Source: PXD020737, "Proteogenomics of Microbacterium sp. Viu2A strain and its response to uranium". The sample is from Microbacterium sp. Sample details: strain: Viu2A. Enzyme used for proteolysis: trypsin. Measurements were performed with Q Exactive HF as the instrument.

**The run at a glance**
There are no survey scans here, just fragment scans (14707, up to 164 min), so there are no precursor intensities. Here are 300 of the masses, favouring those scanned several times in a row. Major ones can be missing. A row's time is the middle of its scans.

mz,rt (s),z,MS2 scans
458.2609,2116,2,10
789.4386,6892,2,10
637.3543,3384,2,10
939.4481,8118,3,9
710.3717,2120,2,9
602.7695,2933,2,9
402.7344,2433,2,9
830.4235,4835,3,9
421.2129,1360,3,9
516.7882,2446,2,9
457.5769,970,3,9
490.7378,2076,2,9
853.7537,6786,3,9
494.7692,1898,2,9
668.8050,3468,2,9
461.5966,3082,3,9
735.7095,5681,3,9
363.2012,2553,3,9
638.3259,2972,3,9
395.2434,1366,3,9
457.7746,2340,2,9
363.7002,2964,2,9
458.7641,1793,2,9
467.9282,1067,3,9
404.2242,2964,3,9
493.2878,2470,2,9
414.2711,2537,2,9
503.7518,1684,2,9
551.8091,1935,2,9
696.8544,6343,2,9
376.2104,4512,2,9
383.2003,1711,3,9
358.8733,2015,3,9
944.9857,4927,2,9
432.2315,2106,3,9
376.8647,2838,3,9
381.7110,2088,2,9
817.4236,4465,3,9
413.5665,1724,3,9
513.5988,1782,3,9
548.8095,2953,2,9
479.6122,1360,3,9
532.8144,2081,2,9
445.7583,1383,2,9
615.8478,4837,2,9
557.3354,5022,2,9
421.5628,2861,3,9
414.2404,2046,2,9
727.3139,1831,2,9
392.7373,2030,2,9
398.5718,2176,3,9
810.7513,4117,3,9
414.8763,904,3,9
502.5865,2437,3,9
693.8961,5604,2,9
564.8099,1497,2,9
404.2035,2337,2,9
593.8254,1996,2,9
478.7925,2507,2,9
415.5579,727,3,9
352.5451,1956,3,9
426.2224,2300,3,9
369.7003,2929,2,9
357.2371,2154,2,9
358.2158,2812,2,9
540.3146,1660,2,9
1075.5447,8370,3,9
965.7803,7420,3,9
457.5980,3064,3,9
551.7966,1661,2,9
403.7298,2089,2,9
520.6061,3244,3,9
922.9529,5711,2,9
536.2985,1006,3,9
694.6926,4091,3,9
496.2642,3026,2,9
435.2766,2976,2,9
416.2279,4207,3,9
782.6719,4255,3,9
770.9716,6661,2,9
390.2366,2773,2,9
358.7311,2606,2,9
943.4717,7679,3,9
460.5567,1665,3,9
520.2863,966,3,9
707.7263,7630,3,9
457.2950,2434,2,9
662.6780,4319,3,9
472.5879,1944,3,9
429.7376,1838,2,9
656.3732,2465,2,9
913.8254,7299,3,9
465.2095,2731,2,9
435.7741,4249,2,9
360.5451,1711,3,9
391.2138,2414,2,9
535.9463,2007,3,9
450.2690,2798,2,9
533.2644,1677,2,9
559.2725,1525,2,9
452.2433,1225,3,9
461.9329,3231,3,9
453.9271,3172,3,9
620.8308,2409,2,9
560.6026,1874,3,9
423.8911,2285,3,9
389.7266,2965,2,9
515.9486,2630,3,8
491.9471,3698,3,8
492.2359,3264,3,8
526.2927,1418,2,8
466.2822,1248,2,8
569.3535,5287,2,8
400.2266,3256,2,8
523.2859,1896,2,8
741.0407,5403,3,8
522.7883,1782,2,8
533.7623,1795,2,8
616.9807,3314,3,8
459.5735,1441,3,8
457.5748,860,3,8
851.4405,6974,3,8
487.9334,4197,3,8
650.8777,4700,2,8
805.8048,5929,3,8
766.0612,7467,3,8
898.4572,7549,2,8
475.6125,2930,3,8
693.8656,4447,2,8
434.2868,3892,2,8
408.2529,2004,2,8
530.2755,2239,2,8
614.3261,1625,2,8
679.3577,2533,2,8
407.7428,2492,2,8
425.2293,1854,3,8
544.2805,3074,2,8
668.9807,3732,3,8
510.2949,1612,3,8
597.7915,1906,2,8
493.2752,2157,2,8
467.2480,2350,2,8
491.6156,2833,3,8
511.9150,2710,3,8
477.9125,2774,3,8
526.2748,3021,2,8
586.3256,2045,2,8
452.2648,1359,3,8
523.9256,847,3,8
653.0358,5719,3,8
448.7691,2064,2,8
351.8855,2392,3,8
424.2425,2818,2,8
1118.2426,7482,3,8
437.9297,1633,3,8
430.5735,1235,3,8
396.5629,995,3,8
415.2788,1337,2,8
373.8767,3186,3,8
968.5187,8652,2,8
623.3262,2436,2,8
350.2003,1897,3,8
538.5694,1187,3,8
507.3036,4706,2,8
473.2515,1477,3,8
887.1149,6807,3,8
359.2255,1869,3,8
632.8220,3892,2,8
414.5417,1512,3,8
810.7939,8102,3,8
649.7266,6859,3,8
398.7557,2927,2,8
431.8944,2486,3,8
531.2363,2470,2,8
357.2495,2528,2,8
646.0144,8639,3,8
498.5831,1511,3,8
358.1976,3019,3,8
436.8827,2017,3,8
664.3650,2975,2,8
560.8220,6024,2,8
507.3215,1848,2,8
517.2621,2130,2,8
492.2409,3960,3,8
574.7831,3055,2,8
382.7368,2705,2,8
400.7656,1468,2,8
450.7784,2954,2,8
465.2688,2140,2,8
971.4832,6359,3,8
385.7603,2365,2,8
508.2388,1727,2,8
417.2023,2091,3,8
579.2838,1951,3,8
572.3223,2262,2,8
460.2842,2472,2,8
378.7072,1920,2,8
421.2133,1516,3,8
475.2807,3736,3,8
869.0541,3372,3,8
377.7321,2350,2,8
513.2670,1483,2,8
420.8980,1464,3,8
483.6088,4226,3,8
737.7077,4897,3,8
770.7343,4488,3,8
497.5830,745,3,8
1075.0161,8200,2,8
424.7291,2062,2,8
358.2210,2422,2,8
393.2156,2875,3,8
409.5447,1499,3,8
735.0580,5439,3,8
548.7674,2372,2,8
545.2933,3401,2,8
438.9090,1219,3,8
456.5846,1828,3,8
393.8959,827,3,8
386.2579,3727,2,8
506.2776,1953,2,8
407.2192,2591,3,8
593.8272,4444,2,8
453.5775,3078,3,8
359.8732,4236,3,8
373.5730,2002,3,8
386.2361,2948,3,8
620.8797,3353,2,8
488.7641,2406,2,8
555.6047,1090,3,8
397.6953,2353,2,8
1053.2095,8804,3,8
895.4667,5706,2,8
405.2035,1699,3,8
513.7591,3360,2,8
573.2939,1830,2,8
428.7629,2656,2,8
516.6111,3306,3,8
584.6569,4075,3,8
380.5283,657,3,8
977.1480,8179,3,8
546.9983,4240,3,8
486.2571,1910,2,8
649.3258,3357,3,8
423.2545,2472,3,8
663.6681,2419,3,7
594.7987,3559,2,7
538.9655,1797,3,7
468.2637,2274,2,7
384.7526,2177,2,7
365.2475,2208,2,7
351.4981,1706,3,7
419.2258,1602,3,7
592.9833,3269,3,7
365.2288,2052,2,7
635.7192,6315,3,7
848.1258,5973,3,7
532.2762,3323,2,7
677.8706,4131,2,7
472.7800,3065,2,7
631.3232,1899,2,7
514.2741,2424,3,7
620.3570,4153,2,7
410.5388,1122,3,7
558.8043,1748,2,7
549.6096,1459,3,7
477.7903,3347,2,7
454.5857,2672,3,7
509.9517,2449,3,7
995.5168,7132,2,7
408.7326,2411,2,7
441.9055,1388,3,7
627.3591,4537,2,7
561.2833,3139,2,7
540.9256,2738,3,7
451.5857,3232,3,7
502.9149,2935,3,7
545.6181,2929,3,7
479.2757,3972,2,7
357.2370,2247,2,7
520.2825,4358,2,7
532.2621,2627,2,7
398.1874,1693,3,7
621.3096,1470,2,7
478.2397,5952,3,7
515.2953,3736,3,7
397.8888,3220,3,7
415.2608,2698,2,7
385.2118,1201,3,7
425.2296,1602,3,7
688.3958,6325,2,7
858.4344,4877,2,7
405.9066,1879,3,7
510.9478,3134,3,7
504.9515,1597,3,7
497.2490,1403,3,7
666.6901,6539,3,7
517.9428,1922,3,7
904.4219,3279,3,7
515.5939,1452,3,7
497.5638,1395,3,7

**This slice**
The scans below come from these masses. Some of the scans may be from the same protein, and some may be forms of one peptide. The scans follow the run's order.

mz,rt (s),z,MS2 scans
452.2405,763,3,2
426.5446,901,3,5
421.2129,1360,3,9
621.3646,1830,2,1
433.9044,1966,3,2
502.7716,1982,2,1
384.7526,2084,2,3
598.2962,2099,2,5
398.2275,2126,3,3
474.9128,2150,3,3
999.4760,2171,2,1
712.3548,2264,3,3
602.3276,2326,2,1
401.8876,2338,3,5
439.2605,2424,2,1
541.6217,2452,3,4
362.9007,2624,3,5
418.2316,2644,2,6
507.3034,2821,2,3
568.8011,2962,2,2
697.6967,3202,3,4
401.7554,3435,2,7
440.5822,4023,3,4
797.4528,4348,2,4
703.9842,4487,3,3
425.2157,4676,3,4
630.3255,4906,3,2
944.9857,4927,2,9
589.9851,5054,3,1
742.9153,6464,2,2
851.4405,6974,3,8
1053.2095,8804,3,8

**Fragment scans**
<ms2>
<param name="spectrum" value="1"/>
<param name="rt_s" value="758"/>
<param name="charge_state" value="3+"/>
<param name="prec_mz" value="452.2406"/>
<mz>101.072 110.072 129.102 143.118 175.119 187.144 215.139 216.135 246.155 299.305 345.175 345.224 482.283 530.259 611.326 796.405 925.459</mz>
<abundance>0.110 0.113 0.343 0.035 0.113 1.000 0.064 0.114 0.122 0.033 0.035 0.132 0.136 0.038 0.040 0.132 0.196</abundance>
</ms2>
Top hit: TLSKENAEHVAR 0.99
Protein: Primosomal protein (PWF71_06030, A0AAJ5VDH8, Microbacterium maritypicum)
Fragment matches: a_2 187.144 | y_4 482.283 | y_3 345.224 | y_7 796.405 | y_2 246.155 | int SK 216.135 | y_1 175.119 | immonium H 110.072 | b_2 215.139 | y_5 611.326 | int SKE 345.175

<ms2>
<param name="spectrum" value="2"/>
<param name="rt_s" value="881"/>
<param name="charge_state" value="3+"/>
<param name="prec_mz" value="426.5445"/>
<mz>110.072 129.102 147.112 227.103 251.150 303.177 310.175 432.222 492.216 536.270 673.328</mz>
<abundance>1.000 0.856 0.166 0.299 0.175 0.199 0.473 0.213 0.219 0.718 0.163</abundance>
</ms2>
Top hit: M[Oxidation]KTDIHPEYK 0.99
Protein: Large ribosomal subunit protein bL31B (rpmE2, A0A4Y4B7S2, Microbacterium maritypicum)
Fragment matches: immonium H 110.072 | y_1-H2O 129.102 | y_4 536.270 | y_2 310.175 | int PE 227.103 | b_4 492.216 | int IH 251.150 | y_1 147.112 | y_5 673.328

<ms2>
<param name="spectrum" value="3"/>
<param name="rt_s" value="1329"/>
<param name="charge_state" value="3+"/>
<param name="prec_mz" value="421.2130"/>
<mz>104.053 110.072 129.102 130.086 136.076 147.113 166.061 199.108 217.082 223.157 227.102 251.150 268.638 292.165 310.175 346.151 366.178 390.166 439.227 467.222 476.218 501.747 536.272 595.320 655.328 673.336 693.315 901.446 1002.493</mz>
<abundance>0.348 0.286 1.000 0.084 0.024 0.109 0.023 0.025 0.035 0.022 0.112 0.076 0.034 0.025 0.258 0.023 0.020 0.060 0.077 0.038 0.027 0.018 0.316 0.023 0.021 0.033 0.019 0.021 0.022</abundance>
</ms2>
Against scan 2, the neutral mass is about 15.99 Da lighter. The peaks in common include that scan's y_1, y_2, y_4 and y_5. Moved by the same mass: that scan's b_4 to 476.218.
Top hit: MKTDIHPEYK 0.99
Protein: Large ribosomal subunit protein bL31B (rpmE2, A0A4Y4B7S2, Microbacterium maritypicum)
Fragment matches: y_1-H2O 129.102 | immonium M 104.053 | y_4 536.272 | immonium H 110.072 | y_2 310.175 | int PE 227.102 | y_1 147.113 | y_1-NH3 130.086 | y_3 439.227 | int IH 251.150 | int PEY 390.166 | int TDIH 467.222 | int TD 217.082 | y_4^2 268.638 | y_5 673.336 | b_4 476.218 | int PE-CO 199.108 | y_2-H2O 292.165 | immonium Y 136.076 | y_8 1002.493 | int IH-CO 223.157 | y_7 901.446 | y_5-H2O 655.328 | int DIH 366.178 | y_8^2 501.747

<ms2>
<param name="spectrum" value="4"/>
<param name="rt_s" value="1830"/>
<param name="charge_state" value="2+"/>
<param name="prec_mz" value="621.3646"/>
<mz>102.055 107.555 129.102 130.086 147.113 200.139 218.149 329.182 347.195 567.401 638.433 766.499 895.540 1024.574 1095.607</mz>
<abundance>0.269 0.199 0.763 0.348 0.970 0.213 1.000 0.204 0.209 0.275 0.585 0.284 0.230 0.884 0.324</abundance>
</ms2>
Top hit: RVVVLAQEEAK 0.99
Protein: ATP-dependent Clp protease ATP-binding protein (F6W70_02015, A0A4Y4BBA9, Microbacterium maritypicum)
Fragment matches: y_2 218.149 | y_1 147.113 | b_9 1024.574 | y_1-H2O 129.102 | b_6 638.433 | y_1-NH3 130.086 | b_10 1095.607 | b_7 766.499 | b_5 567.401 | immonium E 102.055 | b_8 895.540 | y_2-H2O 200.139 | y_3 347.195 | y_3-H2O 329.182

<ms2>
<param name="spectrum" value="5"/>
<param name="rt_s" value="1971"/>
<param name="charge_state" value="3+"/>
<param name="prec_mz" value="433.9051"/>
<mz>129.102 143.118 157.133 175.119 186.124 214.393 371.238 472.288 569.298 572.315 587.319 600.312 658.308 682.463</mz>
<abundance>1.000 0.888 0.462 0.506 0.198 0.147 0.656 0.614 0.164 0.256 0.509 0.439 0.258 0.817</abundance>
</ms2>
Top hit: AVDRSALDTPVR 0.90
Protein: Primosomal protein (PWF71_06030, A0AAJ5VDH8, Microbacterium maritypicum)
Fragment matches: a_2 143.118 | y_3 371.238 | y_4 472.288 | y_5 587.319 | y_1 175.119 | b_6 600.312 | a_6 572.315 | y_3^2 186.124

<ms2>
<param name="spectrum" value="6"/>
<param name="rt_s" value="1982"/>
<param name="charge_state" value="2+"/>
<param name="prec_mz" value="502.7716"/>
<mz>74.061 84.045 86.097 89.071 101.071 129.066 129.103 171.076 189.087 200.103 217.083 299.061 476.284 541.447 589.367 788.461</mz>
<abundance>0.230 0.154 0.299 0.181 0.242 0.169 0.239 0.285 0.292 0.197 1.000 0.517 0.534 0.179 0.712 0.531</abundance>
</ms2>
Top hit: TDAQLSTIR 0.90
Protein: ABC transporter ATP-binding protein (NMQ05_07825, A0ACD4BAC0, Microbacterium maritypicum)
Fragment matches: b_2 217.083 | y_5 589.367 | y_4 476.284 | y_7 788.461 | immonium L/I 86.097 | a_2 189.087 | immonium Q 101.071 | a_1 74.061 | int AQ 200.103 | immonium Q-NH3 84.045

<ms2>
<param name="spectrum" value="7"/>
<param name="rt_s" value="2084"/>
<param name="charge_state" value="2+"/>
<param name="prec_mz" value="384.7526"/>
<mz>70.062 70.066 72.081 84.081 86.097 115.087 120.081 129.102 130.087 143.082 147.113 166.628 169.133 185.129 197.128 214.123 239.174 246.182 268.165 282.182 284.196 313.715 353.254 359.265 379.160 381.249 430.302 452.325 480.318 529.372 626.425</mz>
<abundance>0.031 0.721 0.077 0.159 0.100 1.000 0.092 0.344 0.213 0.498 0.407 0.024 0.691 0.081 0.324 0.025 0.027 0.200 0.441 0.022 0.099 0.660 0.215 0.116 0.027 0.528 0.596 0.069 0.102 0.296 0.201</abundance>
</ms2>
Top hit: AAPVALVK 0.99
Protein: 50S ribosomal protein L32 (rpmF, A0ACD4B1I9, Microbacterium maritypicum)
Fragment matches: a_2 115.087 | immonium P 70.066 | int PV-CO 169.133 | y_6^2 313.715 | y_4 430.302 | int PVAL 381.249 | b_2 143.082 | int APV 268.165 | y_1 147.113 | y_1-H2O 129.102 | int PV 197.128 | y_5 529.372 | y_1-NH3 130.087 | y_6 626.425 | y_2 246.182 | immonium K-NH3 84.081 | y_3 359.265 | int PVALV 480.318 | immonium L/I 86.097 | int VAL 284.196 | int AL 185.129 | immonium V 72.081

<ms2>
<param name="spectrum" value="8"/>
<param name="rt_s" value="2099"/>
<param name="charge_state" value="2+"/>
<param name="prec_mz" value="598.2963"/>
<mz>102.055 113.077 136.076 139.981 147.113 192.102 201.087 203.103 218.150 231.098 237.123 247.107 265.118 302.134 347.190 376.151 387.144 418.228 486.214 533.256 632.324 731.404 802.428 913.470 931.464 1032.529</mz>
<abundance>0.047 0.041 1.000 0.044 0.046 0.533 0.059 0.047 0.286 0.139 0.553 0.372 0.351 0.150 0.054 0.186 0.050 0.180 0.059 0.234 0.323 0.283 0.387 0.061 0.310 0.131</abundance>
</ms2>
Top hit: YTEAVVDAEAK 0.99
Protein: Acyl-CoA carboxylase subunit beta (PWF71_05670, A0AAJ5VDB9, Microbacterium maritypicum)
Fragment matches: immonium Y 136.076 | a_2 237.123 | y_8 802.428 | b_2-H2O 247.107 | b_2 265.118 | y_6 632.324 | y_9 931.464 | y_2 218.150 | y_7 731.404 | y_5 533.256 | b_3-H2O 376.151 | y_4 418.228 | int TEA 302.134 | int TE 231.098 | y_10 1032.529 | y_9-H2O 913.470 | int EA 201.087 | y_3 347.190 | int TE-CO 203.103 | immonium E 102.055 | y_1 147.113

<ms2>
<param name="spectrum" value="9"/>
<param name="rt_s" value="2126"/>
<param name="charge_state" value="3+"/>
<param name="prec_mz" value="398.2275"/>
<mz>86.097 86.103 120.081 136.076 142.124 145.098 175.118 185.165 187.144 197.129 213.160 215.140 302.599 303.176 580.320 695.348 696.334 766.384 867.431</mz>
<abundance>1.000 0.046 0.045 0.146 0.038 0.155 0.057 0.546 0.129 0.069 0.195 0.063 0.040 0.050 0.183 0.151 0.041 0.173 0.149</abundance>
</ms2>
Top hit: LVITADGGYRK 0.99
Protein: Acetate--CoA ligase (acs, A0ACD4B3K6, Microbacterium maritypicum)
Fragment matches: immonium L/I 86.097 | a_2 185.165 | b_2 213.160 | y_5 580.320 | y_7 766.384 | y_6 695.348 | y_8 867.431 | immonium Y 136.076 | int IT-CO 187.144 | int IT-H2O 197.129 | int IT 215.140

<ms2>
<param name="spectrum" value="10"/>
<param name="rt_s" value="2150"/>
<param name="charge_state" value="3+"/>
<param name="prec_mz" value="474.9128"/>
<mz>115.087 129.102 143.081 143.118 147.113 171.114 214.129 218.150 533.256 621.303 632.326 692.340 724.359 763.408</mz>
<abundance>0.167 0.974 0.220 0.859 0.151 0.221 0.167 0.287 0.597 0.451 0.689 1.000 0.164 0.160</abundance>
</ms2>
Compared with scan 8, this peptide measures about 227.14 Da heavier. Shared peaks include scan 8's y_1, y_2, y_5 and y_6.
Top hit: ARYTEAVVDAEAK 0.99
Protein: Acyl-CoA carboxylase subunit beta (PWF71_05670, A0AAJ5VDB9, Microbacterium maritypicum)
Fragment matches: b_6 692.340 | y_1-H2O 129.102 | int AV-CO 143.118 | y_6 632.326 | y_5 533.256 | b_5 621.303 | y_2 218.150 | int AV 171.114 | y_1 147.113

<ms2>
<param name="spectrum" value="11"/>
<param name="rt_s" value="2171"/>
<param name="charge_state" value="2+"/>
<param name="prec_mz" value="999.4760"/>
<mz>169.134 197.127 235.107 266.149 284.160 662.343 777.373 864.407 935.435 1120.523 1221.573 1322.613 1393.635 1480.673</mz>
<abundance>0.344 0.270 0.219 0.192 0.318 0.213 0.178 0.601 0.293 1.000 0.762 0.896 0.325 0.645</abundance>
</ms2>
Top hit: YASPVSATTGQASDTQTNAK 0.99
Protein: GH92 family glycosyl hydrolase (PWF71_00085, A0AAJ6ANF5, Microbacterium maritypicum)
Fragment matches: y_11 1120.523 | y_13 1322.613 | b_13 1221.573 | y_15 1480.673 | y_8 864.407 | int PV-CO 169.134 | y_14 1393.635 | int SPV 284.160 | b_10 935.435 | int PV 197.127 | b_2 235.107 | y_6 662.343 | int SPV-H2O 266.149 | b_8 777.373

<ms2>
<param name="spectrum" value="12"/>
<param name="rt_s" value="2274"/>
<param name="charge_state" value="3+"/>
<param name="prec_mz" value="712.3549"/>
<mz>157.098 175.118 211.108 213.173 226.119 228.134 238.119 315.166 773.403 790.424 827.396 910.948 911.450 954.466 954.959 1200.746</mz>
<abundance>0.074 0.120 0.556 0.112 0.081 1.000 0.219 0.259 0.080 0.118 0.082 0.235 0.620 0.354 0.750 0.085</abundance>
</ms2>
Top hit: VQSPAGYQVAQTDATTRGER 0.60
Protein: Isopeptide-forming domain-containing fimbrial protein (NMQ05_00730, A0ACD4B607, Microbacterium maritypicum), if the peptide is right
Fragment matches: b_2 228.134 | b_2-NH3 211.108 | y_18^2 954.466 | b_3 315.166 | y_17^2 910.948 | y_1 175.118 | y_7 790.424 | int PAG 226.119

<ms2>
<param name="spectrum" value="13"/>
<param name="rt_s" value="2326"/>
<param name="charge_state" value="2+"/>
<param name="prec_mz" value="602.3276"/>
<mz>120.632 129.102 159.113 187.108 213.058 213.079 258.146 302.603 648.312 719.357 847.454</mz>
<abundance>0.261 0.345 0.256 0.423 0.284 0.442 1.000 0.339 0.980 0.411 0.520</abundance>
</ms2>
Top hit: SVAVKAPGFGDR 0.90
Protein: Chaperonin GroEL (groL, A0ACD4B3T3, Microbacterium maritypicum)
Fragment matches: b_3 258.146 | y_6 648.312 | y_8 847.454 | b_2 187.108 | y_7 719.357 | a_2 159.113

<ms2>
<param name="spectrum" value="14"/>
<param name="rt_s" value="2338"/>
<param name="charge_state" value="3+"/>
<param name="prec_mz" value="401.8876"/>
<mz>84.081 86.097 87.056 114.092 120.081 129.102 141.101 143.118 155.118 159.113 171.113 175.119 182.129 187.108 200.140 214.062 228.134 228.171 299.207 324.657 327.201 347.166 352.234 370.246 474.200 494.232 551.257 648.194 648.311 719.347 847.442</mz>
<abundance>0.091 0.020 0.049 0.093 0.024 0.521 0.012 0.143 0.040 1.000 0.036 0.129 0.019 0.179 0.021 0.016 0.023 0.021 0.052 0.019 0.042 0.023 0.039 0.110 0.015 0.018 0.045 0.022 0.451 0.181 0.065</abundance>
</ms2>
Same neutral mass as scan 13, in a different charge state and at about the same time. Shared peaks include that scan's b_2, y_6, y_7 and y_8.
Top hit: SVAVKAPGFGDR 0.99
Protein: Chaperonin GroEL (groL, A0ACD4B3T3, Microbacterium maritypicum)
Fragment matches: a_2 159.113 | y_6 648.311 | y_7 719.347 | b_2 187.108 | int VA-CO 143.118 | y_1 175.119 | int AVKA 370.246 | immonium K-NH3 84.081 | y_8 847.442 | int AVK 299.207 | y_5 551.257 | b_7^2 327.201 | int VA 171.113 | immonium F 120.081 | y_3 347.166 | int VK 228.171 | int KA 200.140 | y_6^2 324.657 | y_4 494.232 | int PGFGD 474.200

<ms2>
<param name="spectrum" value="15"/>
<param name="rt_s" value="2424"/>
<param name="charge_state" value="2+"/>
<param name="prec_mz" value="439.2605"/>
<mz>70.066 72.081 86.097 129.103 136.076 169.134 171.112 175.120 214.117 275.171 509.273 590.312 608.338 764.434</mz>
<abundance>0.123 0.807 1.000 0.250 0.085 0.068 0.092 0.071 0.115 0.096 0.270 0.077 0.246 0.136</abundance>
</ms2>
Top hit: LGVVAYGAK 0.99
Protein: Protein GrpE (grpE, A0AAJ5VAQ6, Microbacterium maritypicum)
Fragment matches: immonium L/I 86.097 | immonium V 72.081 | y_5 509.273 | y_1-H2O 129.103 | y_6 608.338 | y_8 764.434 | y_3 275.171 | b_2 171.112 | immonium Y 136.076

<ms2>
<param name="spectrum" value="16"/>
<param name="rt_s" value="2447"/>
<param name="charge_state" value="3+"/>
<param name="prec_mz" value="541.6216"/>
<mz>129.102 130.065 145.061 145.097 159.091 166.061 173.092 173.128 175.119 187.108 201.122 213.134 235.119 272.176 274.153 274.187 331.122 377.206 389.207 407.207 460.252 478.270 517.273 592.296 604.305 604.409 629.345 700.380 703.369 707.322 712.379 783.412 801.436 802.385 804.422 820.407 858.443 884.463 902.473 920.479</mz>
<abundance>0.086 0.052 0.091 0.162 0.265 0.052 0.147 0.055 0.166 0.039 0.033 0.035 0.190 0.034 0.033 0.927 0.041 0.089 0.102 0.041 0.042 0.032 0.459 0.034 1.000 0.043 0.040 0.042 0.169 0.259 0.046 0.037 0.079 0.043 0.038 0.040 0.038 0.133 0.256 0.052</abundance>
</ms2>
Top hit: ATPHPLTTTVSGADVR 0.99
Protein: Glutamate--tRNA ligase (gltX, A0A4Y4B246, Microbacterium maritypicum)
Fragment matches: y_6 604.305 | y_2 274.187 | y_5 517.273 | b_9-H2O 902.473 | int PH 235.119 | y_7 703.369 | y_1 175.119 | a_2 145.097 | b_2 173.092 | int SG 145.061 | int TV-CO 173.128 | b_9 920.479 | y_4 460.252 | b_7-H2O 700.380 | int SGAD 331.122 | b_4 407.207 | int VS 187.108 | y_8 804.422 | int TV 201.122

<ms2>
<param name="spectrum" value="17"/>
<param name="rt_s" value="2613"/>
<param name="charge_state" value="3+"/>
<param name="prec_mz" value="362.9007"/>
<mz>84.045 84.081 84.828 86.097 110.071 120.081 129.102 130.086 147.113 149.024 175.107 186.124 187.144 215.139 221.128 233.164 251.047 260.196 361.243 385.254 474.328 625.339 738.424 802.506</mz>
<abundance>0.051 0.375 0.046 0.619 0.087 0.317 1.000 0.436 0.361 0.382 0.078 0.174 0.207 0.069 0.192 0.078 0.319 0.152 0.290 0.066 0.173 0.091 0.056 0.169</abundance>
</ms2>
Top hit: VGKNLTLTLK 0.99
Protein: Small ribosomal subunit protein uS8 (rpsH, A0A4Y4B6G3, Microbacterium maritypicum)
Fragment matches: a_2 129.102 | immonium L/I 86.097 | y_1-NH3 130.086 | immonium K-NH3 84.081 | y_1 147.113 | y_3 361.243 | int LT-CO 187.144 | int GK 186.124 | y_4 474.328 | y_7 802.506 | y_2 260.196 | int LT 215.139

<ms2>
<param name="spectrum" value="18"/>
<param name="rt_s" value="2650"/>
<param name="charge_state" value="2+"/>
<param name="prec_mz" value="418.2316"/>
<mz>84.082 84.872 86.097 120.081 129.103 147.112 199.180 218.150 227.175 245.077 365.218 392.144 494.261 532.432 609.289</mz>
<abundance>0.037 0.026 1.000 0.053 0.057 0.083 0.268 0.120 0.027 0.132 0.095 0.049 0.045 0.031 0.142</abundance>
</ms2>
Top hit: IIDEFAK 0.99
Protein: Ketoacyl-ACP synthase III (NMQ05_08235, A0ACD4BAV6, Microbacterium maritypicum)
Fragment matches: immonium L/I 86.097 | a_2 199.180 | y_5 609.289 | int DE 245.077 | y_2 218.150 | y_3 365.218 | y_1 147.112 | y_1-H2O 129.103 | immonium F 120.081 | int DEF 392.144 | y_4 494.261 | immonium K-NH3 84.082 | b_2 227.175

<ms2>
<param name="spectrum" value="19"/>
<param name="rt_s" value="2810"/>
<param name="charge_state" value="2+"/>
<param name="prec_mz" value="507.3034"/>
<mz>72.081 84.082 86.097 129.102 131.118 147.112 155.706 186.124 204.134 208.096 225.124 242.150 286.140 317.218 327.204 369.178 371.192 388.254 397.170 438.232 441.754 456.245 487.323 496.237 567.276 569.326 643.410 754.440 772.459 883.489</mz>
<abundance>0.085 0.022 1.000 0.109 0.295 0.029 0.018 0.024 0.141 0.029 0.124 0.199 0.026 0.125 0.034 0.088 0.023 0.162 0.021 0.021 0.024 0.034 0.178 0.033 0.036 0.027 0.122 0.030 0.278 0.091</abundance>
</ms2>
Top hit: IQEGVVALGK 0.99
Protein: Acyl-CoA carboxylase subunit beta (PWF71_05670, A0AAJ5VDB9, Microbacterium maritypicum)
Fragment matches: immonium L/I 86.097 | y_8 772.459 | b_2 242.150 | y_5 487.323 | y_4 388.254 | y_2 204.134 | y_3 317.218 | b_2-NH3 225.124 | y_7 643.410 | y_1-H2O 129.102 | y_9-NH3 883.489 | immonium V 72.081 | int GVVA 327.204 | y_8-H2O 754.440 | y_1 147.112 | int EGV 286.140 | y_2-H2O 186.124 | y_9-H2O^2 441.754 | b_3 371.192 | immonium K-NH3 84.082

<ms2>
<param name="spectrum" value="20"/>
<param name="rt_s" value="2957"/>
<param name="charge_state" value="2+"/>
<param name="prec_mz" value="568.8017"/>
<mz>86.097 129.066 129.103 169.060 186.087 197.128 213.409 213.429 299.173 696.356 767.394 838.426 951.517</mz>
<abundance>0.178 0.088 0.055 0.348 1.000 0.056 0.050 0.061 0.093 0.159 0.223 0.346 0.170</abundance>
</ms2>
Top hit: GQIAASDYLAK 0.90
Protein: Adenylosuccinate lyase (purB, A0ACD4BAY7, Microbacterium maritypicum)
Fragment matches: b_2 186.087 | b_2-NH3 169.060 | y_8 838.426 | y_7 767.394 | immonium L/I 86.097 | y_9 951.517 | y_6 696.356 | b_3 299.173 | y_1-H2O 129.103

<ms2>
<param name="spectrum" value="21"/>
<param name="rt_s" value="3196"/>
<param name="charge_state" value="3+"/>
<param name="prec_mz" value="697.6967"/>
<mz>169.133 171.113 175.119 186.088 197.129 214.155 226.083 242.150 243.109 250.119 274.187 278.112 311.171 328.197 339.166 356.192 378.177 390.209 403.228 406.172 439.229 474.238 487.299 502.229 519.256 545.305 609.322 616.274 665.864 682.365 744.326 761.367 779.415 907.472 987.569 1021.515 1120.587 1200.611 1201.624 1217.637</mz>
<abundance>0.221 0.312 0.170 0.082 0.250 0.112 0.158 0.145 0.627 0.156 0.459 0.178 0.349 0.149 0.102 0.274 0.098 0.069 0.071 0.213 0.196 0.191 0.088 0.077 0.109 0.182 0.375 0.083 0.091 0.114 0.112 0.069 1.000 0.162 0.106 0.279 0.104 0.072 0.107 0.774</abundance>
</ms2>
Top hit: IGANYNQLPVNQPHAAEVR 0.99
Protein: Catalase (NMQ05_17620, A0ACD4B5A3, Microbacterium maritypicum)
Fragment matches: y_7 779.415 | y_11 1217.637 | int NQ 243.109 | y_2 274.187 | y_11^2 609.322 | int PVN 311.171 | b_2 171.113 | y_9 1021.515 | b_4 356.192 | int PV 197.129 | int PV-CO 169.133 | int YNQ 406.172 | int PVNQ 439.229 | y_5 545.305 | int NY 278.112 | y_1 175.119 | y_8 907.472 | int NY-CO 250.119 | a_4 328.197 | b_3 242.150 | y_6 682.365 | a_3 214.155 | b_7-NH3 744.326 | b_5 519.256 | y_11-NH3 isotope 1201.624 | y_10 1120.587 | b_4-NH3 339.166 | y_12^2 665.864 | b_6-NH3 616.274 | int AN 186.088 | b_5-NH3 502.229 | y_11-NH3 1200.611 | y_3 403.228 | y_7^2 390.209

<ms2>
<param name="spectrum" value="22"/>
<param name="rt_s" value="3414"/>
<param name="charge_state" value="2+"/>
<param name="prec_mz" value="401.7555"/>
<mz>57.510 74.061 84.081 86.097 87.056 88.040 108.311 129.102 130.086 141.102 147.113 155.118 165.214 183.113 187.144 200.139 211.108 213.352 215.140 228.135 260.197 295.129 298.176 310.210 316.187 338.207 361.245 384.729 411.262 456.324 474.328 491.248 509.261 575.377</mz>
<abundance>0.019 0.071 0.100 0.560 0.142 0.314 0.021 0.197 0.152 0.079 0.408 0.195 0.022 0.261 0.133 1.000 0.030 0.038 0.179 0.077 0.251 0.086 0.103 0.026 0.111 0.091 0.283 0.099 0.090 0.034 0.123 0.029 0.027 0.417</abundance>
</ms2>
Relative to scan 17, this peptide measures about 284.18 Da lighter. The peaks in common include scan 17's y_1, y_2, y_3 and y_4.
Top hit: NLTLTLK 0.99
Protein: Small ribosomal subunit protein uS8 (rpsH, A0A4Y4B6G3, Microbacterium maritypicum)
Fragment matches: a_2 200.139 | immonium L/I 86.097 | y_5 575.377 | y_1 147.113 | y_3 361.245 | y_2 260.197 | y_1-H2O 129.102 | int LT 215.140 | y_1-NH3 130.086 | a_1 87.056 | int LT-CO 187.144 | y_4 474.328 | int TLT 316.187 | int TLT-H2O 298.176 | immonium K-NH3 84.081 | b_2 228.135 | immonium T 74.061 | b_2-NH3 211.108

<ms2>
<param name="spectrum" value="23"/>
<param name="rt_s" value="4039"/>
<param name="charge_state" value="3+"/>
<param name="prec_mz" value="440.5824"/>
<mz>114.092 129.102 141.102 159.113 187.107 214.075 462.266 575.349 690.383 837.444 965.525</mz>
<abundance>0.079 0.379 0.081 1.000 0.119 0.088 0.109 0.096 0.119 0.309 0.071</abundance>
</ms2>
Top hit: SVPAKFDLSSLR 0.99
Protein: Acetate--CoA ligase (acs, A0ACD4B3K6, Microbacterium maritypicum)
Fragment matches: a_2 159.113 | y_7 837.444 | y_6 690.383 | b_2 187.107 | y_4 462.266 | y_5 575.349

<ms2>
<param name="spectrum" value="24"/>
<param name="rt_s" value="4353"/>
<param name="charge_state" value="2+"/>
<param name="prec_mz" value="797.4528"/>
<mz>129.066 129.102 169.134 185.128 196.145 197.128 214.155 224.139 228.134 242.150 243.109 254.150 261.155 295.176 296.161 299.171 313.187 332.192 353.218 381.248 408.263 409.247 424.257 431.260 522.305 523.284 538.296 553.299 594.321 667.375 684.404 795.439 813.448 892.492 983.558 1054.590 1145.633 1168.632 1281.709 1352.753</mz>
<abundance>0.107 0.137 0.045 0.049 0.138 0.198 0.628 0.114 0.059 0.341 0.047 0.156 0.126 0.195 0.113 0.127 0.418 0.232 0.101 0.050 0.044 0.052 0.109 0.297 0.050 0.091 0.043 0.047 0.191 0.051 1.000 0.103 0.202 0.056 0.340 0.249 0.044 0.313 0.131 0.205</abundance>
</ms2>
Top hit: QIALNAGLEPGVVANK 0.99
Protein: Chaperonin GroEL (groL, A0ACD4B3T3, Microbacterium maritypicum)
Fragment matches: y_7 684.404 | a_2 214.155 | b_3 313.187 | b_2 242.150 | y_10 983.558 | y_12 1168.632 | y_4 431.260 | y_11 1054.590 | y_3 332.192 | y_14 1352.753 | y_8 813.448 | b_3-H2O 295.176 | b_6-NH3 594.321 | int PGV 254.150 | y_1-H2O 129.102 | y_13 1281.709 | int ALN 299.171 | y_2 261.155 | b_2-H2O 224.139 | b_3-NH3 296.161 | int PGVVA 424.257 | int AG 129.066 | y_8-H2O 795.439 | int PGVV 353.218 | b_5-NH3 523.284 | int LN 228.134 | b_9-H2O 892.492 | b_4-NH3 409.247 | y_7-NH3 667.375 | b_5-H2O 522.305 | int IA 185.128 | int NAG 243.109 | b_12-H2O 1145.633 | b_4-H2O 408.263 | int PGVVAN 538.296

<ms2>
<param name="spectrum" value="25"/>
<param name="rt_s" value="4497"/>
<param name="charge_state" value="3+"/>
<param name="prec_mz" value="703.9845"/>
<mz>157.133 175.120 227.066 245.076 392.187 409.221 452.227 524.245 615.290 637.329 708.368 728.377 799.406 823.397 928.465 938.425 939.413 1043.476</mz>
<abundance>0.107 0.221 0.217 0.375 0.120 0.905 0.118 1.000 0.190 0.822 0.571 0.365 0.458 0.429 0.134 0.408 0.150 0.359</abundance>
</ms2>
Top hit: SGVAHYLAEDEDDAIDYAR 0.99
Protein: Acyl-CoA carboxylase subunit beta (PWF71_05670, A0AAJ5VDB9, Microbacterium maritypicum)
Fragment matches: y_4 524.245 | y_3 409.221 | y_5 637.329 | y_6 708.368 | b_8 799.406 | y_7 823.397 | y_8 938.425 | int ED 245.076 | b_7 728.377 | b_10 1043.476 | y_1 175.120 | int ED-H2O 227.066 | b_6 615.290 | b_9 928.465 | b_5 452.227

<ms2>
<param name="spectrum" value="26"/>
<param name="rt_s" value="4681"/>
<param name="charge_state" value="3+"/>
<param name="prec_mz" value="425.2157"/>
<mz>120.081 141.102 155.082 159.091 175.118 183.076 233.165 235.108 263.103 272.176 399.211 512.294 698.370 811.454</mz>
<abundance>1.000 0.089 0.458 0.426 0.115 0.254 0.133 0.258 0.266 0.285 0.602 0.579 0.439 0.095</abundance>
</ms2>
Top hit: EADFLWISHR 0.99
Protein: Iron-sulfur cluster-binding protein, RIESKE family (F6W70_08500, A0A4Y4B5T9, Microbacterium maritypicum)
Fragment matches: immonium F 120.081 | y_3 399.211 | y_4 512.294 | y_5 698.370 | immonium W 159.091 | int DF 263.103 | int DF-CO 235.108 | b_2-H2O 183.076 | y_1 175.118 | y_6 811.454

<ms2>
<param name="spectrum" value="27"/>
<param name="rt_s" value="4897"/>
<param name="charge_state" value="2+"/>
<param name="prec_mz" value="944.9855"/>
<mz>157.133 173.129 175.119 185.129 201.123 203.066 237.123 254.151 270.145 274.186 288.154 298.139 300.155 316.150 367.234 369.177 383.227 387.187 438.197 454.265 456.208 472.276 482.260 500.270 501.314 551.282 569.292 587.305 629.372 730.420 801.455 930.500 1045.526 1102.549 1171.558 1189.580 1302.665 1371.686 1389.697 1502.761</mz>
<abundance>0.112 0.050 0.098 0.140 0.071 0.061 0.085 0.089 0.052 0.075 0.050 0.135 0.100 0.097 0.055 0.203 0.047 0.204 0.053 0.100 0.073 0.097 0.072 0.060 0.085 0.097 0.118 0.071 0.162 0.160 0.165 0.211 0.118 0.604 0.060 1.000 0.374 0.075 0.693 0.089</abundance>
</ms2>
Top hit: ALDSLSLSGDEATGANIVR 0.99
Protein: Chaperonin GroEL (groL, A0ACD4B3T3, Microbacterium maritypicum)
Fragment matches: y_12 1189.580 | y_14 1389.697 | y_11 1102.549 | y_13 1302.665 | y_9 930.500 | b_4 387.187 | b_4-H2O 369.177 | y_8 801.455 | y_6 629.372 | y_7 730.420 | b_2 185.129 | int LDS-H2O 298.139 | b_6-H2O 569.292 | y_10 1045.526 | a_2 157.133 | b_3 300.155 | y_1 175.119 | a_5 472.276 | int LDS 316.150 | y_4 501.314 | y_14-H2O 1371.686 | y_2 274.186 | b_5-H2O 482.260 | b_6 587.305 | int SL 201.123 | int DS 203.066 | b_5 500.270 | int SLS-H2O 270.145 | int SL-CO 173.129 | int SLS 288.154

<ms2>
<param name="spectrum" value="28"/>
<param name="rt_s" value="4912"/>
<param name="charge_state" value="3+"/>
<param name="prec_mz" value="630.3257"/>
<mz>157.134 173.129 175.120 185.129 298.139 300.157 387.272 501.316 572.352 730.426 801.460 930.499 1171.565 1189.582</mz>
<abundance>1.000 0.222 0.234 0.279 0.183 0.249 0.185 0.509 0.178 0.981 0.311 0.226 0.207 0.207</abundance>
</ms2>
Same neutral mass as scan 27, at another charge and at about the same time. The peaks in common include scan 27's b_2, b_3, y_1, y_4, y_7, y_8, y_9 and y_12.
Top hit: ALDSLSLSGDEATGANIVR 0.99
Protein: Chaperonin GroEL (groL, A0ACD4B3T3, Microbacterium maritypicum)
Fragment matches: a_2 157.134 | y_7 730.426 | y_4 501.316 | y_8 801.460 | b_2 185.129 | b_3 300.157 | y_1 175.120 | y_9 930.499 | y_12 1189.582 | y_12-H2O 1171.565 | y_3 387.272 | y_5 572.352

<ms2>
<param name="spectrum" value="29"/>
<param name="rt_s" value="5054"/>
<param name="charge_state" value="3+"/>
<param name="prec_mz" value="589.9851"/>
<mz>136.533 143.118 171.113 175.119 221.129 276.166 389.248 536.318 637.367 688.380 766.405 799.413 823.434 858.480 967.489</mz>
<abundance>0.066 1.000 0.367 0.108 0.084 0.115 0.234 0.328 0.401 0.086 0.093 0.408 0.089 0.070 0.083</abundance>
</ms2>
Top hit: AVVFRDLGSGETFLTR 0.99
Protein: Large ribosomal subunit protein bL31B (rpmE2, A0A4Y4B7S2, Microbacterium maritypicum)
Fragment matches: a_2 143.118 | y_14^2 799.413 | y_5 637.367 | b_2 171.113 | y_4 536.318 | y_3 389.248 | y_2 276.166 | y_1 175.119 | y_6 766.405 | y_7 823.434 | b_6 688.380 | y_9 967.489 | b_8 858.480

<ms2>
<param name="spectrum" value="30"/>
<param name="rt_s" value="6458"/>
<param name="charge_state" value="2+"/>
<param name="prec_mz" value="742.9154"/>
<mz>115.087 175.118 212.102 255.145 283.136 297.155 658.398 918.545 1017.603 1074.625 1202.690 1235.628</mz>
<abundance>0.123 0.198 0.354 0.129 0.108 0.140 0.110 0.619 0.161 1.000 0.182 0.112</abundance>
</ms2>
Top hit: GGPAQGVFLQILER 0.99
Protein: Glucose-6-phosphate isomerase (pgi, A0A4Y4BCR0, Microbacterium maritypicum)
Fragment matches: y_9 1074.625 | y_7 918.545 | b_3 212.102 | y_1 175.118 | y_10 1202.690 | y_8 1017.603 | int PAQ 297.155 | a_4 255.145 | y_5 658.398 | b_4 283.136

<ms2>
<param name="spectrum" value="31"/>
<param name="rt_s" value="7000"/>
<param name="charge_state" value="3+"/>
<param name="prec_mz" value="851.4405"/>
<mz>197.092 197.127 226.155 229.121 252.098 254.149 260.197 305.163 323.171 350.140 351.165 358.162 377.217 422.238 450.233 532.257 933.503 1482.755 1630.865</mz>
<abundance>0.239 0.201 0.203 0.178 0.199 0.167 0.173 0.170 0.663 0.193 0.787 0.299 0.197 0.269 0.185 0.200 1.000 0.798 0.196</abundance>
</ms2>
Top hit: no confident match

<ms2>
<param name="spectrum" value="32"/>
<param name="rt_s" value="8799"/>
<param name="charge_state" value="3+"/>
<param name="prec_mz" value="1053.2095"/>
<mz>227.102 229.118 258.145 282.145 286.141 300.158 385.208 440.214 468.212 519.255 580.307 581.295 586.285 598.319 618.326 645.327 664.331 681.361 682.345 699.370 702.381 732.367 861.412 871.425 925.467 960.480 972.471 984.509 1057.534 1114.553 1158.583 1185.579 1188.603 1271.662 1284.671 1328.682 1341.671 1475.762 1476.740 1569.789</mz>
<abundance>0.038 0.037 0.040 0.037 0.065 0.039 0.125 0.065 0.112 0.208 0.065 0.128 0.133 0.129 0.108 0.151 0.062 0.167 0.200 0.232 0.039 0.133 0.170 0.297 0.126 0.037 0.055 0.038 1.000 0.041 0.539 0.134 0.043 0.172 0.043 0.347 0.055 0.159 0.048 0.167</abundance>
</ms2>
Top hit: EGLANLTPEPYVGLDLFGITPVENVGWEK 0.99
Protein: ABC transporter family substrate-binding protein (F6W70_09620, A0AAD4A024, Microbacterium maritypicum)
Fragment matches: y_9 1057.534 | y_10 1158.583 | y_12 1328.682 | b_7 699.370 | y_4 519.255 | b_7-NH3 682.345 | y_11 1271.662 | y_7 861.412 | b_7-H2O 681.361 | b_15 1569.789 | y_13 1475.762 | int PYVGLD 645.327 | b_11 1185.579 | int PEPYV 586.285 | y_6 732.367 | b_6 598.319 | b_6-NH3 581.295 | b_9 925.467 | int VGLD 385.208 | b_5-NH3 468.212 | y_5 618.326 | int GLD 286.141 | b_6-H2O 580.307 | int PVEN 440.214 | b_13 1341.671 | b_12 1284.671 | y_2-H2O 258.145 | b_3 300.158 | int PE 227.102 | int LD 229.118 | y_8 960.480 | b_3-H2O 282.145

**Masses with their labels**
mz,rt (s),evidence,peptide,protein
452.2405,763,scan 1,TLSKENAEHVAR,Primosomal protein (A0AAJ5VDH8)
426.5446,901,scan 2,M[Oxidation]KTDIHPEYK,rpmE2
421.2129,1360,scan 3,MKTDIHPEYK,rpmE2
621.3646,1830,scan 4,RVVVLAQEEAK,ATP-dependent Clp protease ATP-binding protein (A0A4Y4BBA9)
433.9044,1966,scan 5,AVDRSALDTPVR,Primosomal protein (A0AAJ5VDH8)
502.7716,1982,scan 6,TDAQLSTIR,ABC transporter ATP-binding protein (A0ACD4BAC0)
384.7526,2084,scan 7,AAPVALVK,rpmF
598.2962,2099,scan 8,YTEAVVDAEAK,Acyl-CoA carboxylase subunit beta (A0AAJ5VDB9)
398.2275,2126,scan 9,LVITADGGYRK,acs
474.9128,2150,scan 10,ARYTEAVVDAEAK,Acyl-CoA carboxylase subunit beta (A0AAJ5VDB9)
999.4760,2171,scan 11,YASPVSATTGQASDTQTNAK,GH92 family glycosyl hydrolase (A0AAJ6ANF5)
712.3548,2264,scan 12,VQSPAGYQVAQTDATTRGER (uncertain),"Isopeptide-forming domain-containing fimbrial protein (A0ACD4B607), if the peptide is right"
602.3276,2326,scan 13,SVAVKAPGFGDR,groL
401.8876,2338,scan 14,SVAVKAPGFGDR,groL
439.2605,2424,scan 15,LGVVAYGAK,grpE
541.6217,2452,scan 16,ATPHPLTTTVSGADVR,gltX
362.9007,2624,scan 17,VGKNLTLTLK,rpsH
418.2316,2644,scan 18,IIDEFAK,Ketoacyl-ACP synthase III (A0ACD4BAV6)
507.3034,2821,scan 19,IQEGVVALGK,Acyl-CoA carboxylase subunit beta (A0AAJ5VDB9)
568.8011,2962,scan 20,GQIAASDYLAK,purB
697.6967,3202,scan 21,IGANYNQLPVNQPHAAEVR,Catalase (A0ACD4B5A3)
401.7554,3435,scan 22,NLTLTLK,rpsH
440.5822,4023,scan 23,SVPAKFDLSSLR,acs
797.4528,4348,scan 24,QIALNAGLEPGVVANK,groL
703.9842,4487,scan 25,SGVAHYLAEDEDDAIDYAR,Acyl-CoA carboxylase subunit beta (A0AAJ5VDB9)
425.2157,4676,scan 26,EADFLWISHR,"Iron-sulfur cluster-binding protein, RIESKE family (A0A4Y4B5T9)"
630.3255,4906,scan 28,ALDSLSLSGDEATGANIVR,groL
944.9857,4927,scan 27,ALDSLSLSGDEATGANIVR,groL
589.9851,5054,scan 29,AVVFRDLGSGETFLTR,rpmE2
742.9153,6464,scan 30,GGPAQGVFLQILER,pgi
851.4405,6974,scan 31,no label,-
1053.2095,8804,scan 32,EGLANLTPEPYVGLDLFGITPVENVGWEK,ABC transporter family substrate-binding protein (A0AAD4A024)

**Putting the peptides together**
- Scans 1 and 5: 2 peptides of Primosomal protein (PWF71_06030, A0AAJ5VDH8, Microbacterium maritypicum). These scans cover residues 360-371 and 460-471 of its 631 residues.
- Scans 2, 3 and 29: 2 peptides of Large ribosomal subunit protein bL31B (rpmE2, A0A4Y4B7S2, Microbacterium maritypicum). These scans cover residues 1-26 of its 85 residues.
- Scans 8, 10, 19 and 25: 4 peptides of Acyl-CoA carboxylase subunit beta (PWF71_05670, A0AAJ5VDB9, Microbacterium maritypicum). These scans cover residues 22-34, 145-154 and 233-251 of its 532 residues.
- Scans 9 and 23: 2 peptides of Acetate--CoA ligase (acs, A0ACD4B3K6, Microbacterium maritypicum). These scans cover residues 184-194 and 376-387 of its 655 residues.
- Scans 13, 14, 24, 27 and 28: 3 peptides of Chaperonin GroEL (groL, A0ACD4B3T3, Microbacterium maritypicum). These scans cover residues 271-282, 424-442 and 451-466 of its 539 residues.
- Scans 17 and 22: 2 peptides of Small ribosomal subunit protein uS8 (rpsH, A0A4Y4B6G3, Microbacterium maritypicum). These scans cover residues 56-65 of its 132 residues.